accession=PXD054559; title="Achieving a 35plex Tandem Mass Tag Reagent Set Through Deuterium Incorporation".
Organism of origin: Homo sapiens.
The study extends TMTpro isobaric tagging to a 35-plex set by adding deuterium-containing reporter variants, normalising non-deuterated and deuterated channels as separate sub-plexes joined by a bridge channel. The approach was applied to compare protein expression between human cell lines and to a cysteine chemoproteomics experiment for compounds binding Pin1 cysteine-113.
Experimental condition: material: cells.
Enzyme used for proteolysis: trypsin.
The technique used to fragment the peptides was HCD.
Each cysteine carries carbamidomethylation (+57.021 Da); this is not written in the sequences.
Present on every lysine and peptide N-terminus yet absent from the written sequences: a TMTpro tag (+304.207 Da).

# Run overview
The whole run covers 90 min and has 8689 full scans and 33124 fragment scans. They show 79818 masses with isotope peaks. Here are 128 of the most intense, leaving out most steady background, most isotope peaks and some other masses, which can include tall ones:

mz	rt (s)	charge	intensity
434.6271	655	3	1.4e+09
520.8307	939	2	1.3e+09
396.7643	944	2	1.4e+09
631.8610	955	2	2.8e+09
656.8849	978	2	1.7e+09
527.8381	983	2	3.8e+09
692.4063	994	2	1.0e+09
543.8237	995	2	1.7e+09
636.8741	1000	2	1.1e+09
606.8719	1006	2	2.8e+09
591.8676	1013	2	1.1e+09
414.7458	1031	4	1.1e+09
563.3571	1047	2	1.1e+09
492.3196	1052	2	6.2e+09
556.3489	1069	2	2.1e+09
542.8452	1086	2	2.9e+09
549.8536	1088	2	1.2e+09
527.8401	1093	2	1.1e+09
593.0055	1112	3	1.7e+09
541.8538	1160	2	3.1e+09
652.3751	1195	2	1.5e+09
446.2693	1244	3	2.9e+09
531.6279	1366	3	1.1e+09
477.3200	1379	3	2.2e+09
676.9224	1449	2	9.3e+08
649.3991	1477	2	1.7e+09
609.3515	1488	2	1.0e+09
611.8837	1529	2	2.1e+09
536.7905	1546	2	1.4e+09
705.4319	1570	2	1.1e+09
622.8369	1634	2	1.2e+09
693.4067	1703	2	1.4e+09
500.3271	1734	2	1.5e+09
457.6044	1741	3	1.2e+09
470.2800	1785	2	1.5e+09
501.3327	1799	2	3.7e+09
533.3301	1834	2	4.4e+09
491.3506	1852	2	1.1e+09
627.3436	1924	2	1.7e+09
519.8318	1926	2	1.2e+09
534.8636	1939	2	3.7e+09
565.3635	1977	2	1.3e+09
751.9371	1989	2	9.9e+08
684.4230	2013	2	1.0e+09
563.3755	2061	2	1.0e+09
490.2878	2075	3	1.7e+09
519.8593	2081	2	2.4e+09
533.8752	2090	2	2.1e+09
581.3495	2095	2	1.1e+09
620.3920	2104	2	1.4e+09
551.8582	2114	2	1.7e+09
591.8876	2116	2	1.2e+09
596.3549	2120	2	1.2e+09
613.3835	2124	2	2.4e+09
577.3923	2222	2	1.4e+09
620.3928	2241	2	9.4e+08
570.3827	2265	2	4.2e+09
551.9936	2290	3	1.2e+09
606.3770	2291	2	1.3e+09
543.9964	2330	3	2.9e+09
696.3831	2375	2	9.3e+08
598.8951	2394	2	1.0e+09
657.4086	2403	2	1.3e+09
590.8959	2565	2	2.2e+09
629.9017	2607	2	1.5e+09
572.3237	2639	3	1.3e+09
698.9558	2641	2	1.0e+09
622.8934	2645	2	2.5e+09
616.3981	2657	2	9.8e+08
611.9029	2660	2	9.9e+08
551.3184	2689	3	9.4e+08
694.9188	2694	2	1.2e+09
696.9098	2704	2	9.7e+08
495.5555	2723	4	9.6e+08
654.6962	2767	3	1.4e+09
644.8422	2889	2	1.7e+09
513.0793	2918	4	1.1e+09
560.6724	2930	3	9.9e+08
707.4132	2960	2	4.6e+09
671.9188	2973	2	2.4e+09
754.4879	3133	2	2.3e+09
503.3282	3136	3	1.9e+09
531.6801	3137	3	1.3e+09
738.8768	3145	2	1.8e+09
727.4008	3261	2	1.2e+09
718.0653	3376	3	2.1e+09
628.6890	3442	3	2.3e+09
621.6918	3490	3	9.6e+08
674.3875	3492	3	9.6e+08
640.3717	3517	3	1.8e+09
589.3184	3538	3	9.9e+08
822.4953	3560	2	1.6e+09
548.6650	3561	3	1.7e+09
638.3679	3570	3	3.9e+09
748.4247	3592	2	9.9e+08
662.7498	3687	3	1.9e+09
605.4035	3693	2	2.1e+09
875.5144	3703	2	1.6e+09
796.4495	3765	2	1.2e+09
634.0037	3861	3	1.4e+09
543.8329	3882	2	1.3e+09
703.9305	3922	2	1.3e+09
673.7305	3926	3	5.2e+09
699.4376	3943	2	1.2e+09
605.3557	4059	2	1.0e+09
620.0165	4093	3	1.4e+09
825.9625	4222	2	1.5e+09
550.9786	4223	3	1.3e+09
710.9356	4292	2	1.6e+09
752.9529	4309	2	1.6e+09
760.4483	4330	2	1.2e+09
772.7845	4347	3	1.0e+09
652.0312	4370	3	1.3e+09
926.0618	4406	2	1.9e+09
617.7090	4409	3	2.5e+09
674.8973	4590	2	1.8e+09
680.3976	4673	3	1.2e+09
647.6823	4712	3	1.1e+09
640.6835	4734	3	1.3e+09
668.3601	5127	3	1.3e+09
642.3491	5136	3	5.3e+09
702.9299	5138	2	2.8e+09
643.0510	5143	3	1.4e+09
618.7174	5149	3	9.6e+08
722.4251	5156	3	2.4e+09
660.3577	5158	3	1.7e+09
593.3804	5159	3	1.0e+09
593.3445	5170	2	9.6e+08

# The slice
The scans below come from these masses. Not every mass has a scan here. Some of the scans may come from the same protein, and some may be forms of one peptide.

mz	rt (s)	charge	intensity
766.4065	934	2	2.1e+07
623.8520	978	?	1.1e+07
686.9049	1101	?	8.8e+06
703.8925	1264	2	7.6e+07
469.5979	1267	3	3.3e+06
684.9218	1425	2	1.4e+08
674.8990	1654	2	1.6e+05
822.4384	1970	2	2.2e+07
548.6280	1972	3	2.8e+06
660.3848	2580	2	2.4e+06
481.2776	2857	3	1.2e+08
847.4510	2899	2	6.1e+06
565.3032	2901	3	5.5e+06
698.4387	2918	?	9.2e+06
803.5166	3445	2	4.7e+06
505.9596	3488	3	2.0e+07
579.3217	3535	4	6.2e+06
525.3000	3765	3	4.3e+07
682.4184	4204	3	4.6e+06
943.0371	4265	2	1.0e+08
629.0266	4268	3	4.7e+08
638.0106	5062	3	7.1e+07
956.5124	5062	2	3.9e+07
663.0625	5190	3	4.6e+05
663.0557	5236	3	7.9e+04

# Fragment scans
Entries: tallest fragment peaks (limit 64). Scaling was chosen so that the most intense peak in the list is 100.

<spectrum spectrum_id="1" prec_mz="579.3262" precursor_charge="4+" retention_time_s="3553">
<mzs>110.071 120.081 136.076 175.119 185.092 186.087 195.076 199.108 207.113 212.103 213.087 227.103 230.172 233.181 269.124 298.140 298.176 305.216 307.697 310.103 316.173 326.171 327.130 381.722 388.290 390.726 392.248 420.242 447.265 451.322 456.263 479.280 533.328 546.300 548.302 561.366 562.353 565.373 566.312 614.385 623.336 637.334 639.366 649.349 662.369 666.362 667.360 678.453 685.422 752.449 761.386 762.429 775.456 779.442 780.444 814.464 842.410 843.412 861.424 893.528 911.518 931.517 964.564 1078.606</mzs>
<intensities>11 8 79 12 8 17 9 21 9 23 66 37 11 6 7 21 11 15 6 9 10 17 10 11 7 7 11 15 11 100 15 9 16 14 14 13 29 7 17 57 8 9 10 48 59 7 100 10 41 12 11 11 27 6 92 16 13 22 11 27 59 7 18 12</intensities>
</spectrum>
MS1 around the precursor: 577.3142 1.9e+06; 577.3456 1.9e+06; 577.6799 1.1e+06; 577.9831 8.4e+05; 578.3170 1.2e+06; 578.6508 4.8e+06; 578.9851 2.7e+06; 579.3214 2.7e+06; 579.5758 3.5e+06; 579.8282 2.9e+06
Candidate sequences: {"SSSTIIANPDIPEAYK": "99%"}
From: Replication protein A 70 kDa DNA-binding subunit (RPA1, P27694)
Fragment annotation: y1 451.32 | y2 614.39 | y2 2+ 307.70 | y3 685.42 | y4 814.46 | y5 911.52 | y5 2+ 456.26 | b1 392.25 | b2 479.28 | b3 566.31 | b4 667.36 | b5 780.44 | b6 893.53 | b7 964.56 | b8 1078.61 | b3-H2O 548.30 | b4-H2O 649.35 | b5-H2O 762.43 | a4 639.37 | a5 752.45 | internal PD-CO 185.09 | internal AN 186.09 | internal PE-CO 199.11 | internal NP 212.10 | internal PD 213.09 | internal PE 227.10 | internal PEA 298.14 | internal PDI 326.17 | internal NPD 327.13 | immonium Y 136.08 | intact tag 305.22

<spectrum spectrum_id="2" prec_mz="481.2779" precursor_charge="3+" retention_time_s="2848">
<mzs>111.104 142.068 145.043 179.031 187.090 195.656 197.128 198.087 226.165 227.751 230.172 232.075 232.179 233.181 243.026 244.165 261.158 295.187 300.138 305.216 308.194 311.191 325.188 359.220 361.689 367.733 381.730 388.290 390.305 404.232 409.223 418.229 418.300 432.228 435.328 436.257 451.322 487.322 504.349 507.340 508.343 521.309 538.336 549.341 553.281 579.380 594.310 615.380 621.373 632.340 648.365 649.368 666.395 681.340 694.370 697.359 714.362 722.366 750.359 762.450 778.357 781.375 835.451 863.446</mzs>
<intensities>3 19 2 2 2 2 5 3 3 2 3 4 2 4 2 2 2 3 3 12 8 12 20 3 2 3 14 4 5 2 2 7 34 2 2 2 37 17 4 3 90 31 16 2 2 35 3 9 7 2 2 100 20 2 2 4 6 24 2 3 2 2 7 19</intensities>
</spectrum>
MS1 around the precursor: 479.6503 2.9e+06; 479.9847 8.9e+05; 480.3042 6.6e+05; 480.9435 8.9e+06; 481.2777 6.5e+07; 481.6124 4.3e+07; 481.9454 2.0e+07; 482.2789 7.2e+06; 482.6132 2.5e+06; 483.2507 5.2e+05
Candidate sequences: no reliable match

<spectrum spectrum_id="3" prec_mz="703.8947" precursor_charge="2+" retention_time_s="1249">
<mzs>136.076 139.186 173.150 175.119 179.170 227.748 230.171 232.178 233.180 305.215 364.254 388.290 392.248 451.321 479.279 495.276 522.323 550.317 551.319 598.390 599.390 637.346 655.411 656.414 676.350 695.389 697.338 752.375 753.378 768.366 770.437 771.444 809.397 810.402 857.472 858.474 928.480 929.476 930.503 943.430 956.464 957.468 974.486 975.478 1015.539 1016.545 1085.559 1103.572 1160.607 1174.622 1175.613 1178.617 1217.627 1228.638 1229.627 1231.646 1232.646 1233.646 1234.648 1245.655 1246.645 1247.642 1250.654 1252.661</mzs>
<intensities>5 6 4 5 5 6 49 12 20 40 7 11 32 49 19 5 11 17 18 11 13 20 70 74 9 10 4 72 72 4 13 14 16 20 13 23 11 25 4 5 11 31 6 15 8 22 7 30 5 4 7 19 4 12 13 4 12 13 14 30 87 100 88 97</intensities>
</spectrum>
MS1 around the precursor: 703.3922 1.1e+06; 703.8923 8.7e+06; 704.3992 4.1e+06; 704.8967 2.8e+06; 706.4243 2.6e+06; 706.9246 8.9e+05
Candidate sequences: {"SSASDGFK": "99%"}
From: Sterol carrier protein 2 (SCP2, P22307)
Fragment annotation: y1 451.32 | y2 598.39 | y3 655.41 | y4 770.44 | y5 857.47 | y7 1015.54 | b1 392.25 | b2 479.28 | b3 550.32 | b4 637.35 | b5 752.38 | b6 809.40 | b7 956.46 | a1 364.25 | a3 522.32 | intact tag 305.22

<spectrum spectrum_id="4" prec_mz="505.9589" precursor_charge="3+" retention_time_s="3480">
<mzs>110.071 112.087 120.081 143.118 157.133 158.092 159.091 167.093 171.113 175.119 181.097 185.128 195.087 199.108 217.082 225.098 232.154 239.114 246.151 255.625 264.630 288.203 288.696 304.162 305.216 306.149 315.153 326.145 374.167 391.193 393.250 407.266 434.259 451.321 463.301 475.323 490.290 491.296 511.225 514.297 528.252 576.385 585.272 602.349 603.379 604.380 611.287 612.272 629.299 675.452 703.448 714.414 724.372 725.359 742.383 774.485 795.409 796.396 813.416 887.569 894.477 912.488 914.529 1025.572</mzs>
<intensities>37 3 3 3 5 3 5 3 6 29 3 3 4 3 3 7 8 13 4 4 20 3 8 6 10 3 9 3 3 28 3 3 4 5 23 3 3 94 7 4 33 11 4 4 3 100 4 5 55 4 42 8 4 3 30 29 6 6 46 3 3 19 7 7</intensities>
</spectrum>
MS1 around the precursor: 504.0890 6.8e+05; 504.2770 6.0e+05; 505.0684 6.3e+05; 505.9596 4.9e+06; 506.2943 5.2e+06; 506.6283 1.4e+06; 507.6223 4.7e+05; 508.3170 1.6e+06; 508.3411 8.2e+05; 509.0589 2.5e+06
Candidate sequences: {"WIVALTHSER": "99%"}
From: Rho guanine nucleotide exchange factor 16 (ARHGEF16, Q5VV41)
Fragment annotation: y1 175.12 | y2 304.16 | y3 391.19 | y4 528.25 | y4 2+ 264.63 | y5 629.30 | y5 2+ 315.15 | y6 742.38 | y7 813.42 | y8 912.49 | y9 1025.57 | b1 491.30 | b2 604.38 | b3 703.45 | b4 774.49 | b5 887.57 | y1-NH3 158.09 | y3-NH3 374.17 | y4-NH3 511.23 | y4-H2O 2+ 255.63 | y5-H2O 611.29 | y5-NH3 612.27 | y5-H2O 2+ 306.15 | y6-H2O 724.37 | y6-NH3 725.36 | y7-H2O 795.41 | y7-NH3 796.40 | y8-H2O 894.48 | a1 463.30 | a2 576.39 | a3 675.45 | internal VA-CO 143.12 | internal AL-CO 157.13 | internal VA 171.11 | internal AL 185.13 | internal SE 217.08 | internal HS 225.10 | internal TH 239.11 | internal THS 326.15 | immonium H 110.07 | immonium R-NH3 112.09 | immonium W 159.09 | intact tag 305.22

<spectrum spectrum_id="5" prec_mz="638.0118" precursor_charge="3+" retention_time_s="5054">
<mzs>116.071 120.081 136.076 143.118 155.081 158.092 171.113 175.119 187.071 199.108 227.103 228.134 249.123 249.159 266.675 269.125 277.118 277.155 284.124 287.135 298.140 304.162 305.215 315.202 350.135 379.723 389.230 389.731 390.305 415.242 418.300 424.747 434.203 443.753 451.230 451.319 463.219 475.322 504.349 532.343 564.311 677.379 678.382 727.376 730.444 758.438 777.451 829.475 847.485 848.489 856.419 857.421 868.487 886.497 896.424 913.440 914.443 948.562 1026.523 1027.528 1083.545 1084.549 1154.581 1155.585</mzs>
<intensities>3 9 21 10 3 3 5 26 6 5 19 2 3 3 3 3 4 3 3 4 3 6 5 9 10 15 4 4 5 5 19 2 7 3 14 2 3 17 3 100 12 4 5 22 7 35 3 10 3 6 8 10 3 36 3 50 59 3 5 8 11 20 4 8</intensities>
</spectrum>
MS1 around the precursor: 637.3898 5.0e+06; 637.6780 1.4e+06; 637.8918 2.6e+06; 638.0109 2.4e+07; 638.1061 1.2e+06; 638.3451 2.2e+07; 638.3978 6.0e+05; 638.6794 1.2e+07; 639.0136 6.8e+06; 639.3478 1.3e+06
Candidate sequences: {"LGGPEAGLGEYLFER": "99%"}
From: Ferritin light chain (FTL, P02792)
Fragment annotation: y1 175.12 | y2 304.16 | y3 451.23 | y4 564.31 | y5 727.38 | y6 856.42 | y7 913.44 | y8 1026.52 | y9 1083.55 | y10 1154.58 | b1 418.30 | b2 475.32 | b3 532.34 | b5 758.44 | b6 829.48 | b7 886.50 | y1-NH3 158.09 | y2-NH3 287.14 | y3-NH3 434.20 | y7-NH3 896.42 | b7-H2O 868.49 | a1 390.31 | a3 504.35 | a5 730.44 | internal GL-CO 143.12 | internal GP 155.08 | internal GL 171.11 | internal GE 187.07 | internal PE-CO 199.11 | internal PE 227.10 | internal GLG 228.13 | internal FE-CO 249.12 | internal YL-CO 249.16 | internal FE 277.12 | internal YL 277.16 | internal GPE 284.12 | internal PEA 298.14 | internal GEY 350.14 | internal LGEY 463.22 | immonium F 120.08 | immonium Y 136.08 | intact tag 305.22

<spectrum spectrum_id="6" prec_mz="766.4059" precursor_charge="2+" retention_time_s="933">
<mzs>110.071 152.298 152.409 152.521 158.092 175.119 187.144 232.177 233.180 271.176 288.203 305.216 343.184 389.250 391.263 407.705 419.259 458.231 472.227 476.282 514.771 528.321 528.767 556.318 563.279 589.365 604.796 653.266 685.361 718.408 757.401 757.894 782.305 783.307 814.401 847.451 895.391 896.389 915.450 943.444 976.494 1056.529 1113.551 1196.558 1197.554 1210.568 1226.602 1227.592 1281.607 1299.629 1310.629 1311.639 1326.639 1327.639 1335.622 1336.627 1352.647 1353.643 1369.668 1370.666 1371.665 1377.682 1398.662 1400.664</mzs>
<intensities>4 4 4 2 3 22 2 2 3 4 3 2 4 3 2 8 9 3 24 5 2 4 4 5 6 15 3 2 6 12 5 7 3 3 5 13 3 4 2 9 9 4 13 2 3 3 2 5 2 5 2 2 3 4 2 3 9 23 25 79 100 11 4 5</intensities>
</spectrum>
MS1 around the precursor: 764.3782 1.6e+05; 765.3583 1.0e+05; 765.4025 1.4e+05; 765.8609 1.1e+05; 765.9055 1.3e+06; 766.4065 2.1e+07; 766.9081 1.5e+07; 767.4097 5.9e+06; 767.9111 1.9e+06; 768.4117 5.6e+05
Candidate sequences: {"NHEEEISTLR": "99%"}
From: Keratin, type I cytoskeletal 19 (KRT19, P08727) (or a close relative)
Fragment annotation: y1 175.12 | y2 288.20 | y3 389.25 | y4 476.28 | y5 589.37 | y6 718.41 | y7 847.45 | y8 976.49 | y9 1113.55 | b1 419.26 | b2 556.32 | b3 685.36 | b4 814.40 | b5 943.44 | b5 2+ 472.23 | b6 1056.53 | b6 2+ 528.77 | y1-NH3 158.09 | y2-NH3 271.18 | b7-H2O 2+ 563.28 | b8-H2O 1226.60 | a1 391.26 | a2 528.32 | a5 915.45 | parent-H2O 2+ 757.40 | parent-NH3 2+ 757.89 | immonium H 110.07 | intact tag 305.22

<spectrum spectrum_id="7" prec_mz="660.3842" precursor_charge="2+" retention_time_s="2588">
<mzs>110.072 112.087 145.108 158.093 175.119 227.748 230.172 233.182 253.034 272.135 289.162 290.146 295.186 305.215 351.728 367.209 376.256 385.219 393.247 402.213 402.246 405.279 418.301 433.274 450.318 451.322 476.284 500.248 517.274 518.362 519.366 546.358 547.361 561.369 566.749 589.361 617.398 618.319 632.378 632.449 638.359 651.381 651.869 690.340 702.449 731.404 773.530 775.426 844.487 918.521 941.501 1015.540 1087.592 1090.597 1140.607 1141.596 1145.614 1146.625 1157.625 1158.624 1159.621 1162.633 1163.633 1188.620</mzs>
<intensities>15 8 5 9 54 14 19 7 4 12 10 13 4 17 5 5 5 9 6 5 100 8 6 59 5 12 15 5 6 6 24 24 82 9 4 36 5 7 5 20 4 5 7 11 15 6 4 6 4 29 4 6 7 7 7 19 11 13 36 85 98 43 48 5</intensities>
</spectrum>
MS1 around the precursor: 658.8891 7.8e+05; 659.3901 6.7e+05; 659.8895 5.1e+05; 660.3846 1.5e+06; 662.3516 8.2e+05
Candidate sequences: {"GNLITDLNR": "99%"}
From: Centrosome and spindle pole-associated protein 1 (CSPP1, Q1MSJ5)
Fragment annotation: y1 175.12 | y2 289.16 | y3 402.25 | y4 517.27 | y5 618.32 | y6 731.40 | y7 844.49 | b2 476.28 | b3 589.36 | b4 702.45 | b6 918.52 | y1-NH3 158.09 | y2-NH3 272.14 | y3-NH3 385.22 | y4-NH3 500.25 | y8-NH3 941.50 | a3 561.37 | parent-H2O 2+ 651.38 | parent-NH3 2+ 651.87 | immonium R-NH3 112.09 | intact tag 305.22

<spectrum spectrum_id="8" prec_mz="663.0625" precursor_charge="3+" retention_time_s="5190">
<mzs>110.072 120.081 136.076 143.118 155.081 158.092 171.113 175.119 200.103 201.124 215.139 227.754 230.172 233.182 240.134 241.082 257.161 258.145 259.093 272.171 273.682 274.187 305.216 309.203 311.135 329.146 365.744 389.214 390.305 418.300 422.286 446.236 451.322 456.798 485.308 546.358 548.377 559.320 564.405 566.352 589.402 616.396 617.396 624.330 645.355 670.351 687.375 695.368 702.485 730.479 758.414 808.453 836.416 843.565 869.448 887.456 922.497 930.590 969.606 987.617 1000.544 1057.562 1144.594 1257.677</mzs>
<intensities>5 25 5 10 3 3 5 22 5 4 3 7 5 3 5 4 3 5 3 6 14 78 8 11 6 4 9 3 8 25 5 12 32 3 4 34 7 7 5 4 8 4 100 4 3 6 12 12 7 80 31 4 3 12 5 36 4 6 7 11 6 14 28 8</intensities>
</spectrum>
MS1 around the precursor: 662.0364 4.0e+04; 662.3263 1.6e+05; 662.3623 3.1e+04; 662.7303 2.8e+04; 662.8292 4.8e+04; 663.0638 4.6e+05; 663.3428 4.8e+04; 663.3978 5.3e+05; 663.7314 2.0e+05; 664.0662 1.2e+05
Candidate sequences: {"IQALISGIEAQLGDVR": "90%"}
From: Keratin, type I cytoskeletal 19 (KRT19, P08727) (or a close relative)
Fragment annotation: y1 175.12 | y2 274.19 | y3 389.21 | y4 446.24 | y5 559.32 | y6 687.38 | y7 758.41 | y8 887.46 | y9 1000.54 | y10 1057.56 | y11 1144.59 | y12 1257.68 | b1 418.30 | b2 546.36 | b3 617.40 | b4 730.48 | b5 843.57 | b6 930.59 | b7 987.62 | y1-NH3 158.09 | y2-NH3 257.16 | y6-NH3 670.35 | y8-H2O 869.45 | b7-H2O 969.61 | a1 390.31 | a3 589.40 | a4 702.49 | internal GI-CO 143.12 | internal GI 171.11 | internal QA 200.10 | internal IS 201.12 | internal ISG-H2O 240.13 | internal ISG 258.15 | internal EAQ-H2O 311.14 | internal EAQ 329.15 | intact tag 305.22

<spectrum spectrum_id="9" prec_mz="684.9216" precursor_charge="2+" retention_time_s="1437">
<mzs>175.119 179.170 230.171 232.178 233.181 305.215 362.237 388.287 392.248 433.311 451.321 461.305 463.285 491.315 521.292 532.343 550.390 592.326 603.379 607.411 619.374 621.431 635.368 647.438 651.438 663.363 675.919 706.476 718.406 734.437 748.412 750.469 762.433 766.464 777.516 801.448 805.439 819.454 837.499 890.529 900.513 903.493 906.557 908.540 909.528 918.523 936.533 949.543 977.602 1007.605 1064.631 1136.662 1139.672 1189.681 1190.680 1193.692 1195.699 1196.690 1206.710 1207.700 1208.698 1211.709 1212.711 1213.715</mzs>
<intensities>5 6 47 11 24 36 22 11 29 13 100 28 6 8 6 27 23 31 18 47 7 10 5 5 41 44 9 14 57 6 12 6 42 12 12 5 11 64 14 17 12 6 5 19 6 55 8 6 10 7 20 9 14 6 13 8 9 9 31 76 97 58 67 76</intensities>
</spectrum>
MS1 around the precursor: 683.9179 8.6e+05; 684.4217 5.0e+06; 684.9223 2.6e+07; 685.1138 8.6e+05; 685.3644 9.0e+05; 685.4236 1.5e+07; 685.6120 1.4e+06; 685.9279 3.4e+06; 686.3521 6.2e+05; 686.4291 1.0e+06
Candidate sequences: {"SAEAVGVK": "99%"}
From: Replication protein A 70 kDa DNA-binding subunit (RPA1, P27694)
Fragment annotation: y1 451.32 | y2 550.39 | y3 607.41 | y4 706.48 | y5 777.52 | y6 906.56 | y7 977.60 | b1 392.25 | b2 463.29 | b3 592.33 | b4 663.36 | b5 762.43 | b6 819.45 | b7 918.52 | y1-H2O 433.31 | b6-H2O 801.45 | b7-H2O 900.51 | a4 635.37 | a5 734.44 | a7 890.53 | parent-H2O 2+ 675.92 | intact tag 305.22

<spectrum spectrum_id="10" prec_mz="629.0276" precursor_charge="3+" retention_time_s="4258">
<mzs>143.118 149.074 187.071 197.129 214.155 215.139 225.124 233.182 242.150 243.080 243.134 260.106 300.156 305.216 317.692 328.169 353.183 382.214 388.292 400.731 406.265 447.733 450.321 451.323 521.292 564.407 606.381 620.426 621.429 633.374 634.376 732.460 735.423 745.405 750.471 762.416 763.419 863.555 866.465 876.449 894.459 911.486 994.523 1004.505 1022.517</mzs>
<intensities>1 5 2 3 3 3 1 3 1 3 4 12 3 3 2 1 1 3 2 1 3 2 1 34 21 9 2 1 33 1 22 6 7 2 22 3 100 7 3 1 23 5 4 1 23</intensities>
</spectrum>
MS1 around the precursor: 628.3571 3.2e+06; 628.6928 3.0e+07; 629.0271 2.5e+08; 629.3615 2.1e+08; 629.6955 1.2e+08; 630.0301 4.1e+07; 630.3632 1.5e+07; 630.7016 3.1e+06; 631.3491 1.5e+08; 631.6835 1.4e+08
Candidate sequences: {"TDLEMQIEGLK": "99%"}
From: Keratin, type I cytoskeletal 19 (KRT19, P08727) (or a close relative)
Fragment annotation: y1 451.32 | y2 564.41 | y3 621.43 | y4 750.47 | y5 863.56 | b1 406.27 | b2 521.29 | b3 634.38 | b4 763.42 | b5 894.46 | b6 1022.52 | y4-H2O 732.46 | b4-H2O 745.41 | b5-H2O 876.45 | b6-H2O 1004.51 | a3 606.38 | a4 735.42 | a5 866.47 | a6 994.52 | internal EG 187.07 | internal QI-CO 214.16 | internal LE-CO 215.14 | internal LE-H2O 225.12 | internal QI 242.15 | internal LE 243.13 | internal MQ 260.11 | internal IEG 300.16 | intact tag 305.22

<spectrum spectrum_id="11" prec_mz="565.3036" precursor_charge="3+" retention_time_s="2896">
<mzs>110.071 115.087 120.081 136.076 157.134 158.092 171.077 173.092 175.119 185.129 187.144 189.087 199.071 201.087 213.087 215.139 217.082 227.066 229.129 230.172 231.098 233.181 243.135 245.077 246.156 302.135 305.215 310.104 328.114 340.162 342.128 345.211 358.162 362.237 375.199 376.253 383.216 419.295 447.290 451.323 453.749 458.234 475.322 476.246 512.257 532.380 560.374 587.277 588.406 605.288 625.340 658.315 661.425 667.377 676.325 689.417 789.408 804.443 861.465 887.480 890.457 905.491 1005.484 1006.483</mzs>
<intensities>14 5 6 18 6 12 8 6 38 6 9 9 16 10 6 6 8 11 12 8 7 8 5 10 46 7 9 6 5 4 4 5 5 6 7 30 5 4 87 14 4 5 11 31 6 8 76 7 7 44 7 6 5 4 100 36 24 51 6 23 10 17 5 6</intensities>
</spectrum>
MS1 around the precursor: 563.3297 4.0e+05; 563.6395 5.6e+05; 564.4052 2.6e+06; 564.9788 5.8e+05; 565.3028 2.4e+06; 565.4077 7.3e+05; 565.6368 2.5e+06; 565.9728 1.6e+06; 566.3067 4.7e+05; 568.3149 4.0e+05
Candidate sequences: {"AALEDTLAETEAR": "99%"}
From: Keratin, type I cytoskeletal 19 (KRT19, P08727) (or a close relative)
Fragment annotation: y1 175.12 | y2 246.16 | y3 375.20 | y4 476.25 | y5 605.29 | y6 676.33 | y7 789.41 | y8 890.46 | y9 1005.48 | b1 376.25 | b2 447.29 | b3 560.37 | b4 689.42 | b5 804.44 | b6 905.49 | y1-NH3 158.09 | y2-NH3 229.13 | y4-H2O 458.23 | y5-H2O 587.28 | y6-H2O 658.32 | b6-H2O 887.48 | a2 419.30 | a3 532.38 | a4 661.43 | internal AL-CO 157.13 | internal AE-CO 173.09 | internal AL 185.13 | internal TL-CO 187.14 | internal DT-CO 189.09 | internal DT-H2O 199.07 | internal AE 201.09 | internal ET-H2O 213.09 | internal TL 215.14 | internal DT 217.08 | internal ED-H2O 227.07 | internal ET 231.10 | internal LE 243.14 | internal ED 245.08 | internal AET 302.14 | internal LED 358.16 | intact tag 305.22 | y9 isotope 1006.48

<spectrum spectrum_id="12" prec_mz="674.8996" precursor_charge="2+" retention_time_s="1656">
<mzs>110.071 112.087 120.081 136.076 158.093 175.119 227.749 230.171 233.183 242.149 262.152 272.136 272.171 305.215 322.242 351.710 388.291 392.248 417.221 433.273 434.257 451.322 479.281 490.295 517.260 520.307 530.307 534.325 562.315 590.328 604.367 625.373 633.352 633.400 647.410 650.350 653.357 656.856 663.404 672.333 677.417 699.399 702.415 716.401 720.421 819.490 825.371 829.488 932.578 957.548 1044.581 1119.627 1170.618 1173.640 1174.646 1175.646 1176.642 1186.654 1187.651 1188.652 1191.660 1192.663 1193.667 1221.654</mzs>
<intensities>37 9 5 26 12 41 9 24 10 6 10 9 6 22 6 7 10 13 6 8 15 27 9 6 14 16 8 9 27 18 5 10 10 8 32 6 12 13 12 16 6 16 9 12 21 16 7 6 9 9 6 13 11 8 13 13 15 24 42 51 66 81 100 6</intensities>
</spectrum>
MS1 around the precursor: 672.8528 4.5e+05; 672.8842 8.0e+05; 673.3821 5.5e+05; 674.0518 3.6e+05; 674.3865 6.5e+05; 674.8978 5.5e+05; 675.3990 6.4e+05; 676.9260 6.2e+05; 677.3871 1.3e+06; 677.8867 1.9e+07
Candidate sequences: {"SQISVLQNR": "99%"}
From: Alpha-mannosidase 2x (MAN2A2, P49641)
Fragment annotation: y1 175.12 | y3 417.22 | y4 530.31 | y6 716.40 | y7 829.49 | y8 957.55 | y8 2+ 479.28 | b1 392.25 | b2 520.31 | b3 633.40 | b4 720.42 | b5 819.49 | b6 932.58 | y1-NH3 158.09 | y2-NH3 272.14 | b4-H2O 702.42 | immonium R-NH3 112.09 | intact tag 305.22

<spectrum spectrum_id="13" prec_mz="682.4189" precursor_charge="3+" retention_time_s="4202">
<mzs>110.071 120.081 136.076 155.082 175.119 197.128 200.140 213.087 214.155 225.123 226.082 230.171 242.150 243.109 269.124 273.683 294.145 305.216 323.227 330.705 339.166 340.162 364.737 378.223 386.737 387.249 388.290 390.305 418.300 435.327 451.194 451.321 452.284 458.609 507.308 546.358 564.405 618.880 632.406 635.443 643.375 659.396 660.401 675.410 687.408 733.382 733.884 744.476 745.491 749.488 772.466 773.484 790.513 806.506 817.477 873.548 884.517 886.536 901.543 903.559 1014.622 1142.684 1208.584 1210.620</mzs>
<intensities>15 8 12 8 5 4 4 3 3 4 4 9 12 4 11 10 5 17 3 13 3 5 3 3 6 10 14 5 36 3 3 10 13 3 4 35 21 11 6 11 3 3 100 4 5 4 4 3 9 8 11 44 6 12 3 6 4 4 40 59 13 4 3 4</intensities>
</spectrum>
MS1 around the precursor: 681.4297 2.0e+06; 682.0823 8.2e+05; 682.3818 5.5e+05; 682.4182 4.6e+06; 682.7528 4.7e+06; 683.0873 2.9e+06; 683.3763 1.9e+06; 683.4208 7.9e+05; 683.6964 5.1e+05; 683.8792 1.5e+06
Candidate sequences: {"LQNLQLQPGNAKL": "99%"}
From: Sterol carrier protein 2 (SCP2, P22307)
Fragment annotation: y2 564.41 | y3 635.44 | y4 749.49 | y5 806.51 | y6 903.56 | y6 2+ 452.28 | b1 418.30 | b2 546.36 | b3 660.40 | b4 773.48 | b5 901.54 | b6 1014.62 | b7 1142.68 | y6-NH3 886.54 | b3-NH3 643.38 | b5-NH3 884.52 | a1 390.31 | a3 632.41 | a4 745.49 | a5 873.55 | internal PG 155.08 | internal LQ-CO 214.16 | internal LQ 242.15 | internal QN 243.11 | internal PGN 269.12 | internal PGNA 340.16 | internal GNAK 675.41 | internal PGNAK 772.47 | intact tag 305.22

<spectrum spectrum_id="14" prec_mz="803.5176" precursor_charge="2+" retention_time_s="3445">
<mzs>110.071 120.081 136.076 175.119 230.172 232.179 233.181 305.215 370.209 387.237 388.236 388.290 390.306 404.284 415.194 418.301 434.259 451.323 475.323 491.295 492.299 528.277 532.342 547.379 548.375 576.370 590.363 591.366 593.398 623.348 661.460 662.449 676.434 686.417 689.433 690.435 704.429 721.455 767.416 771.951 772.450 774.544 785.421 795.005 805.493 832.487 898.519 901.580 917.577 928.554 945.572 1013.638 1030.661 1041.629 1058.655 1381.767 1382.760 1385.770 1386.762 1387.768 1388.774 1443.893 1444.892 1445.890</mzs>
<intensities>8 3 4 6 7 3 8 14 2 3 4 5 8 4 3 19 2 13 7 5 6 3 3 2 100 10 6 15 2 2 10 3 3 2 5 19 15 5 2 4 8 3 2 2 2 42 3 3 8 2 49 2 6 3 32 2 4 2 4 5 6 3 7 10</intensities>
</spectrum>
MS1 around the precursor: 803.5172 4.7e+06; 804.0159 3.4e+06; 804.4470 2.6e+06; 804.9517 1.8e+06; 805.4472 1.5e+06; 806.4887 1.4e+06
Candidate sequences: {"LGTQQLIPK": "99%"}
From: Rho guanine nucleotide exchange factor 16 (ARHGEF16, Q5VV41)
Fragment annotation: y1 451.32 | y2 548.38 | y3 661.46 | y4 774.54 | y6 1030.66 | b1 418.30 | b2 475.32 | b3 576.37 | b4 704.43 | b5 832.49 | b6 945.57 | b7 1058.66 | y6-NH3 1013.64 | b4-H2O 686.42 | b6-NH3 928.55 | b7-NH3 1041.63 | a1 390.31 | a4 676.43 | a6 917.58 | parent-NH3 2+ 795.01 | internal QQL 370.21 | internal GTQQ 415.19 | intact tag 305.22

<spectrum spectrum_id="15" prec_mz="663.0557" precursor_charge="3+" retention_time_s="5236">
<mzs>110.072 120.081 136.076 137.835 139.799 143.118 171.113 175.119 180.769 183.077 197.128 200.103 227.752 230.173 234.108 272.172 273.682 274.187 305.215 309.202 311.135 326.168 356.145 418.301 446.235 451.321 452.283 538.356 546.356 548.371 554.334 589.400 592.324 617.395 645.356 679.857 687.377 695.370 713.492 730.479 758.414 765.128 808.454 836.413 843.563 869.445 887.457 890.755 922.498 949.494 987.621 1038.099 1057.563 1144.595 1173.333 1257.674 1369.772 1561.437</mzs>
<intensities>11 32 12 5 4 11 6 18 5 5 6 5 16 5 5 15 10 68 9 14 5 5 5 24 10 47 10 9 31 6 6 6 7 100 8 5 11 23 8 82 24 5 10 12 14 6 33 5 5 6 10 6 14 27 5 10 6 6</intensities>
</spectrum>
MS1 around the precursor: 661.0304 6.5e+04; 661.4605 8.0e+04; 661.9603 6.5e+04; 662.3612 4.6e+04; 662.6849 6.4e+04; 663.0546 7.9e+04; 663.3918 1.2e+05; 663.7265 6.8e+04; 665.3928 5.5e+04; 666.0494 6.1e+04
Same precursor as scan 8. Shared peaks include scan 8's y2, y4, y6, y7, y8, y10, y11 and y12.
Candidate sequences: {"IQALISGIEAQLGDVR": "99%"}
From: Keratin, type I cytoskeletal 19 (KRT19, P08727) (or a close relative)
Fragment annotation: y1 175.12 | y2 274.19 | y4 446.24 | y6 687.38 | y7 758.41 | y8 887.46 | y10 1057.56 | y11 1144.60 | y12 1257.67 | b1 418.30 | b2 546.36 | b3 617.40 | b4 730.48 | b5 843.56 | b7 987.62 | y8-H2O 869.45 | a3 589.40 | internal GI-CO 143.12 | internal GI 171.11 | internal QA 200.10 | intact tag 305.22

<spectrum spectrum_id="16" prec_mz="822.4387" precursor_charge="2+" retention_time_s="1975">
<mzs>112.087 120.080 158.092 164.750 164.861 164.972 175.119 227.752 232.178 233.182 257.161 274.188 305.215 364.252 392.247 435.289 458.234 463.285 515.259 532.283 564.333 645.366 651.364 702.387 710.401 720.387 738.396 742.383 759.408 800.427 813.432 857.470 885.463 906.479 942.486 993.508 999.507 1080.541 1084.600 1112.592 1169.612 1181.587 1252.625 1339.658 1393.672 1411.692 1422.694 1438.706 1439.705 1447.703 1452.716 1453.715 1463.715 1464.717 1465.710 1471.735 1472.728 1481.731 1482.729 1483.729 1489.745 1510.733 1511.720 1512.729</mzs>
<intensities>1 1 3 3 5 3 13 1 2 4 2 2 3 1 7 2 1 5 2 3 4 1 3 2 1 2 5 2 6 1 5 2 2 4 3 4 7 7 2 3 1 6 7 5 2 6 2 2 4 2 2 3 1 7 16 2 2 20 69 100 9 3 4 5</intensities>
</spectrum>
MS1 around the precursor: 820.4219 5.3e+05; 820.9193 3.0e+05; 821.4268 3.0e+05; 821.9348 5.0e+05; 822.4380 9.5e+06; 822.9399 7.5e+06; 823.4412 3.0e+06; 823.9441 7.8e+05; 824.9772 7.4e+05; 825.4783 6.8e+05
Candidate sequences: {"SATSSFGGLGGGSVR": "99%"}
From: Keratin, type I cytoskeletal 19 (KRT19, P08727) (or a close relative)
Fragment annotation: y1 175.12 | y2 274.19 | y6 532.28 | y7 645.37 | y8 702.39 | y9 759.41 | y10 906.48 | y11 993.51 | y12 1080.54 | y13 1181.59 | y14 1252.63 | b1 392.25 | b2 463.29 | b3 564.33 | b4 651.36 | b5 738.40 | b6 885.46 | b7 942.49 | b8 999.51 | b9 1112.59 | b10 1169.61 | y1-NH3 158.09 | y2-NH3 257.16 | y5-NH3 458.23 | y6-NH3 515.26 | y9-NH3 742.38 | b5-H2O 720.39 | a1 364.25 | a2 435.29 | a5 710.40 | a6 857.47 | a9 1084.60 | parent-H2O 2+ 813.43 | immonium R-NH3 112.09 | immonium F 120.08 | intact tag 305.22

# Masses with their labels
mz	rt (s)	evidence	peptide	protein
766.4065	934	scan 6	NHEEEISTLR	KRT19 (or a close relative)
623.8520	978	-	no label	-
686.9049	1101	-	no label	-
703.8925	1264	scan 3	SSASDGFK	SCP2
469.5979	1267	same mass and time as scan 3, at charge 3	SSASDGFK	SCP2
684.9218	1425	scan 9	SAEAVGVK	RPA1
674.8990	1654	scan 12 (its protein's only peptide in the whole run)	SQISVLQNR	MAN2A2 (rests on one peptide)
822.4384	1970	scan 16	SATSSFGGLGGGSVR	KRT19 (or a close relative)
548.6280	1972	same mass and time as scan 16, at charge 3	SATSSFGGLGGGSVR	KRT19 (or a close relative)
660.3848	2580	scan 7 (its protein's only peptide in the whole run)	GNLITDLNR	CSPP1 (rests on one peptide)
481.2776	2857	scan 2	no label	-
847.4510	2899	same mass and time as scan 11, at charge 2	AALEDTLAETEAR	KRT19 (or a close relative)
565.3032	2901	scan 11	AALEDTLAETEAR	KRT19 (or a close relative)
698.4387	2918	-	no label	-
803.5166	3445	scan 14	LGTQQLIPK	ARHGEF16
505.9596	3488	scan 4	WIVALTHSER	ARHGEF16
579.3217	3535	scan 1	SSSTIIANPDIPEAYK	RPA1
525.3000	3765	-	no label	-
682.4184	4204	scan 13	LQNLQLQPGNAKL	SCP2
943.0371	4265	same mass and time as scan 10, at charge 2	TDLEMQIEGLK	KRT19 (or a close relative)
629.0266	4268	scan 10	TDLEMQIEGLK	KRT19 (or a close relative)
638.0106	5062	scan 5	LGGPEAGLGEYLFER	FTL
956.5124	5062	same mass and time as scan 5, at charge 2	LGGPEAGLGEYLFER	FTL
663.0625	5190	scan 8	IQALISGIEAQLGDVR	KRT19 (or a close relative)
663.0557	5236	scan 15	IQALISGIEAQLGDVR	KRT19 (or a close relative)

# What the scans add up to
- Scans 1 and 9: 2 peptides of Replication protein A 70 kDa DNA-binding subunit (RPA1, P27694). These scans cover residues 104-111 and 395-410 of its 616 residues.
- Scans 3 and 13: 2 peptides of Sterol carrier protein 2 (SCP2, P22307). These scans cover residues 425-432 and 535-547 of its 547 residues.
- Scans 4 and 14: 2 peptides of Rho guanine nucleotide exchange factor 16 (ARHGEF16, Q5VV41). These scans cover residues 83-91 and 611-620 of its 709 residues.
- Scans 6, 8, 10, 11, 15 and 16: 5 peptides of Keratin, type I cytoskeletal 19 (KRT19, P08727). These scans cover residues 10-24, 198-208, 217-226, 318-330 and 338-353 of its 400 residues. 1 of the peptides could also come from a close relative.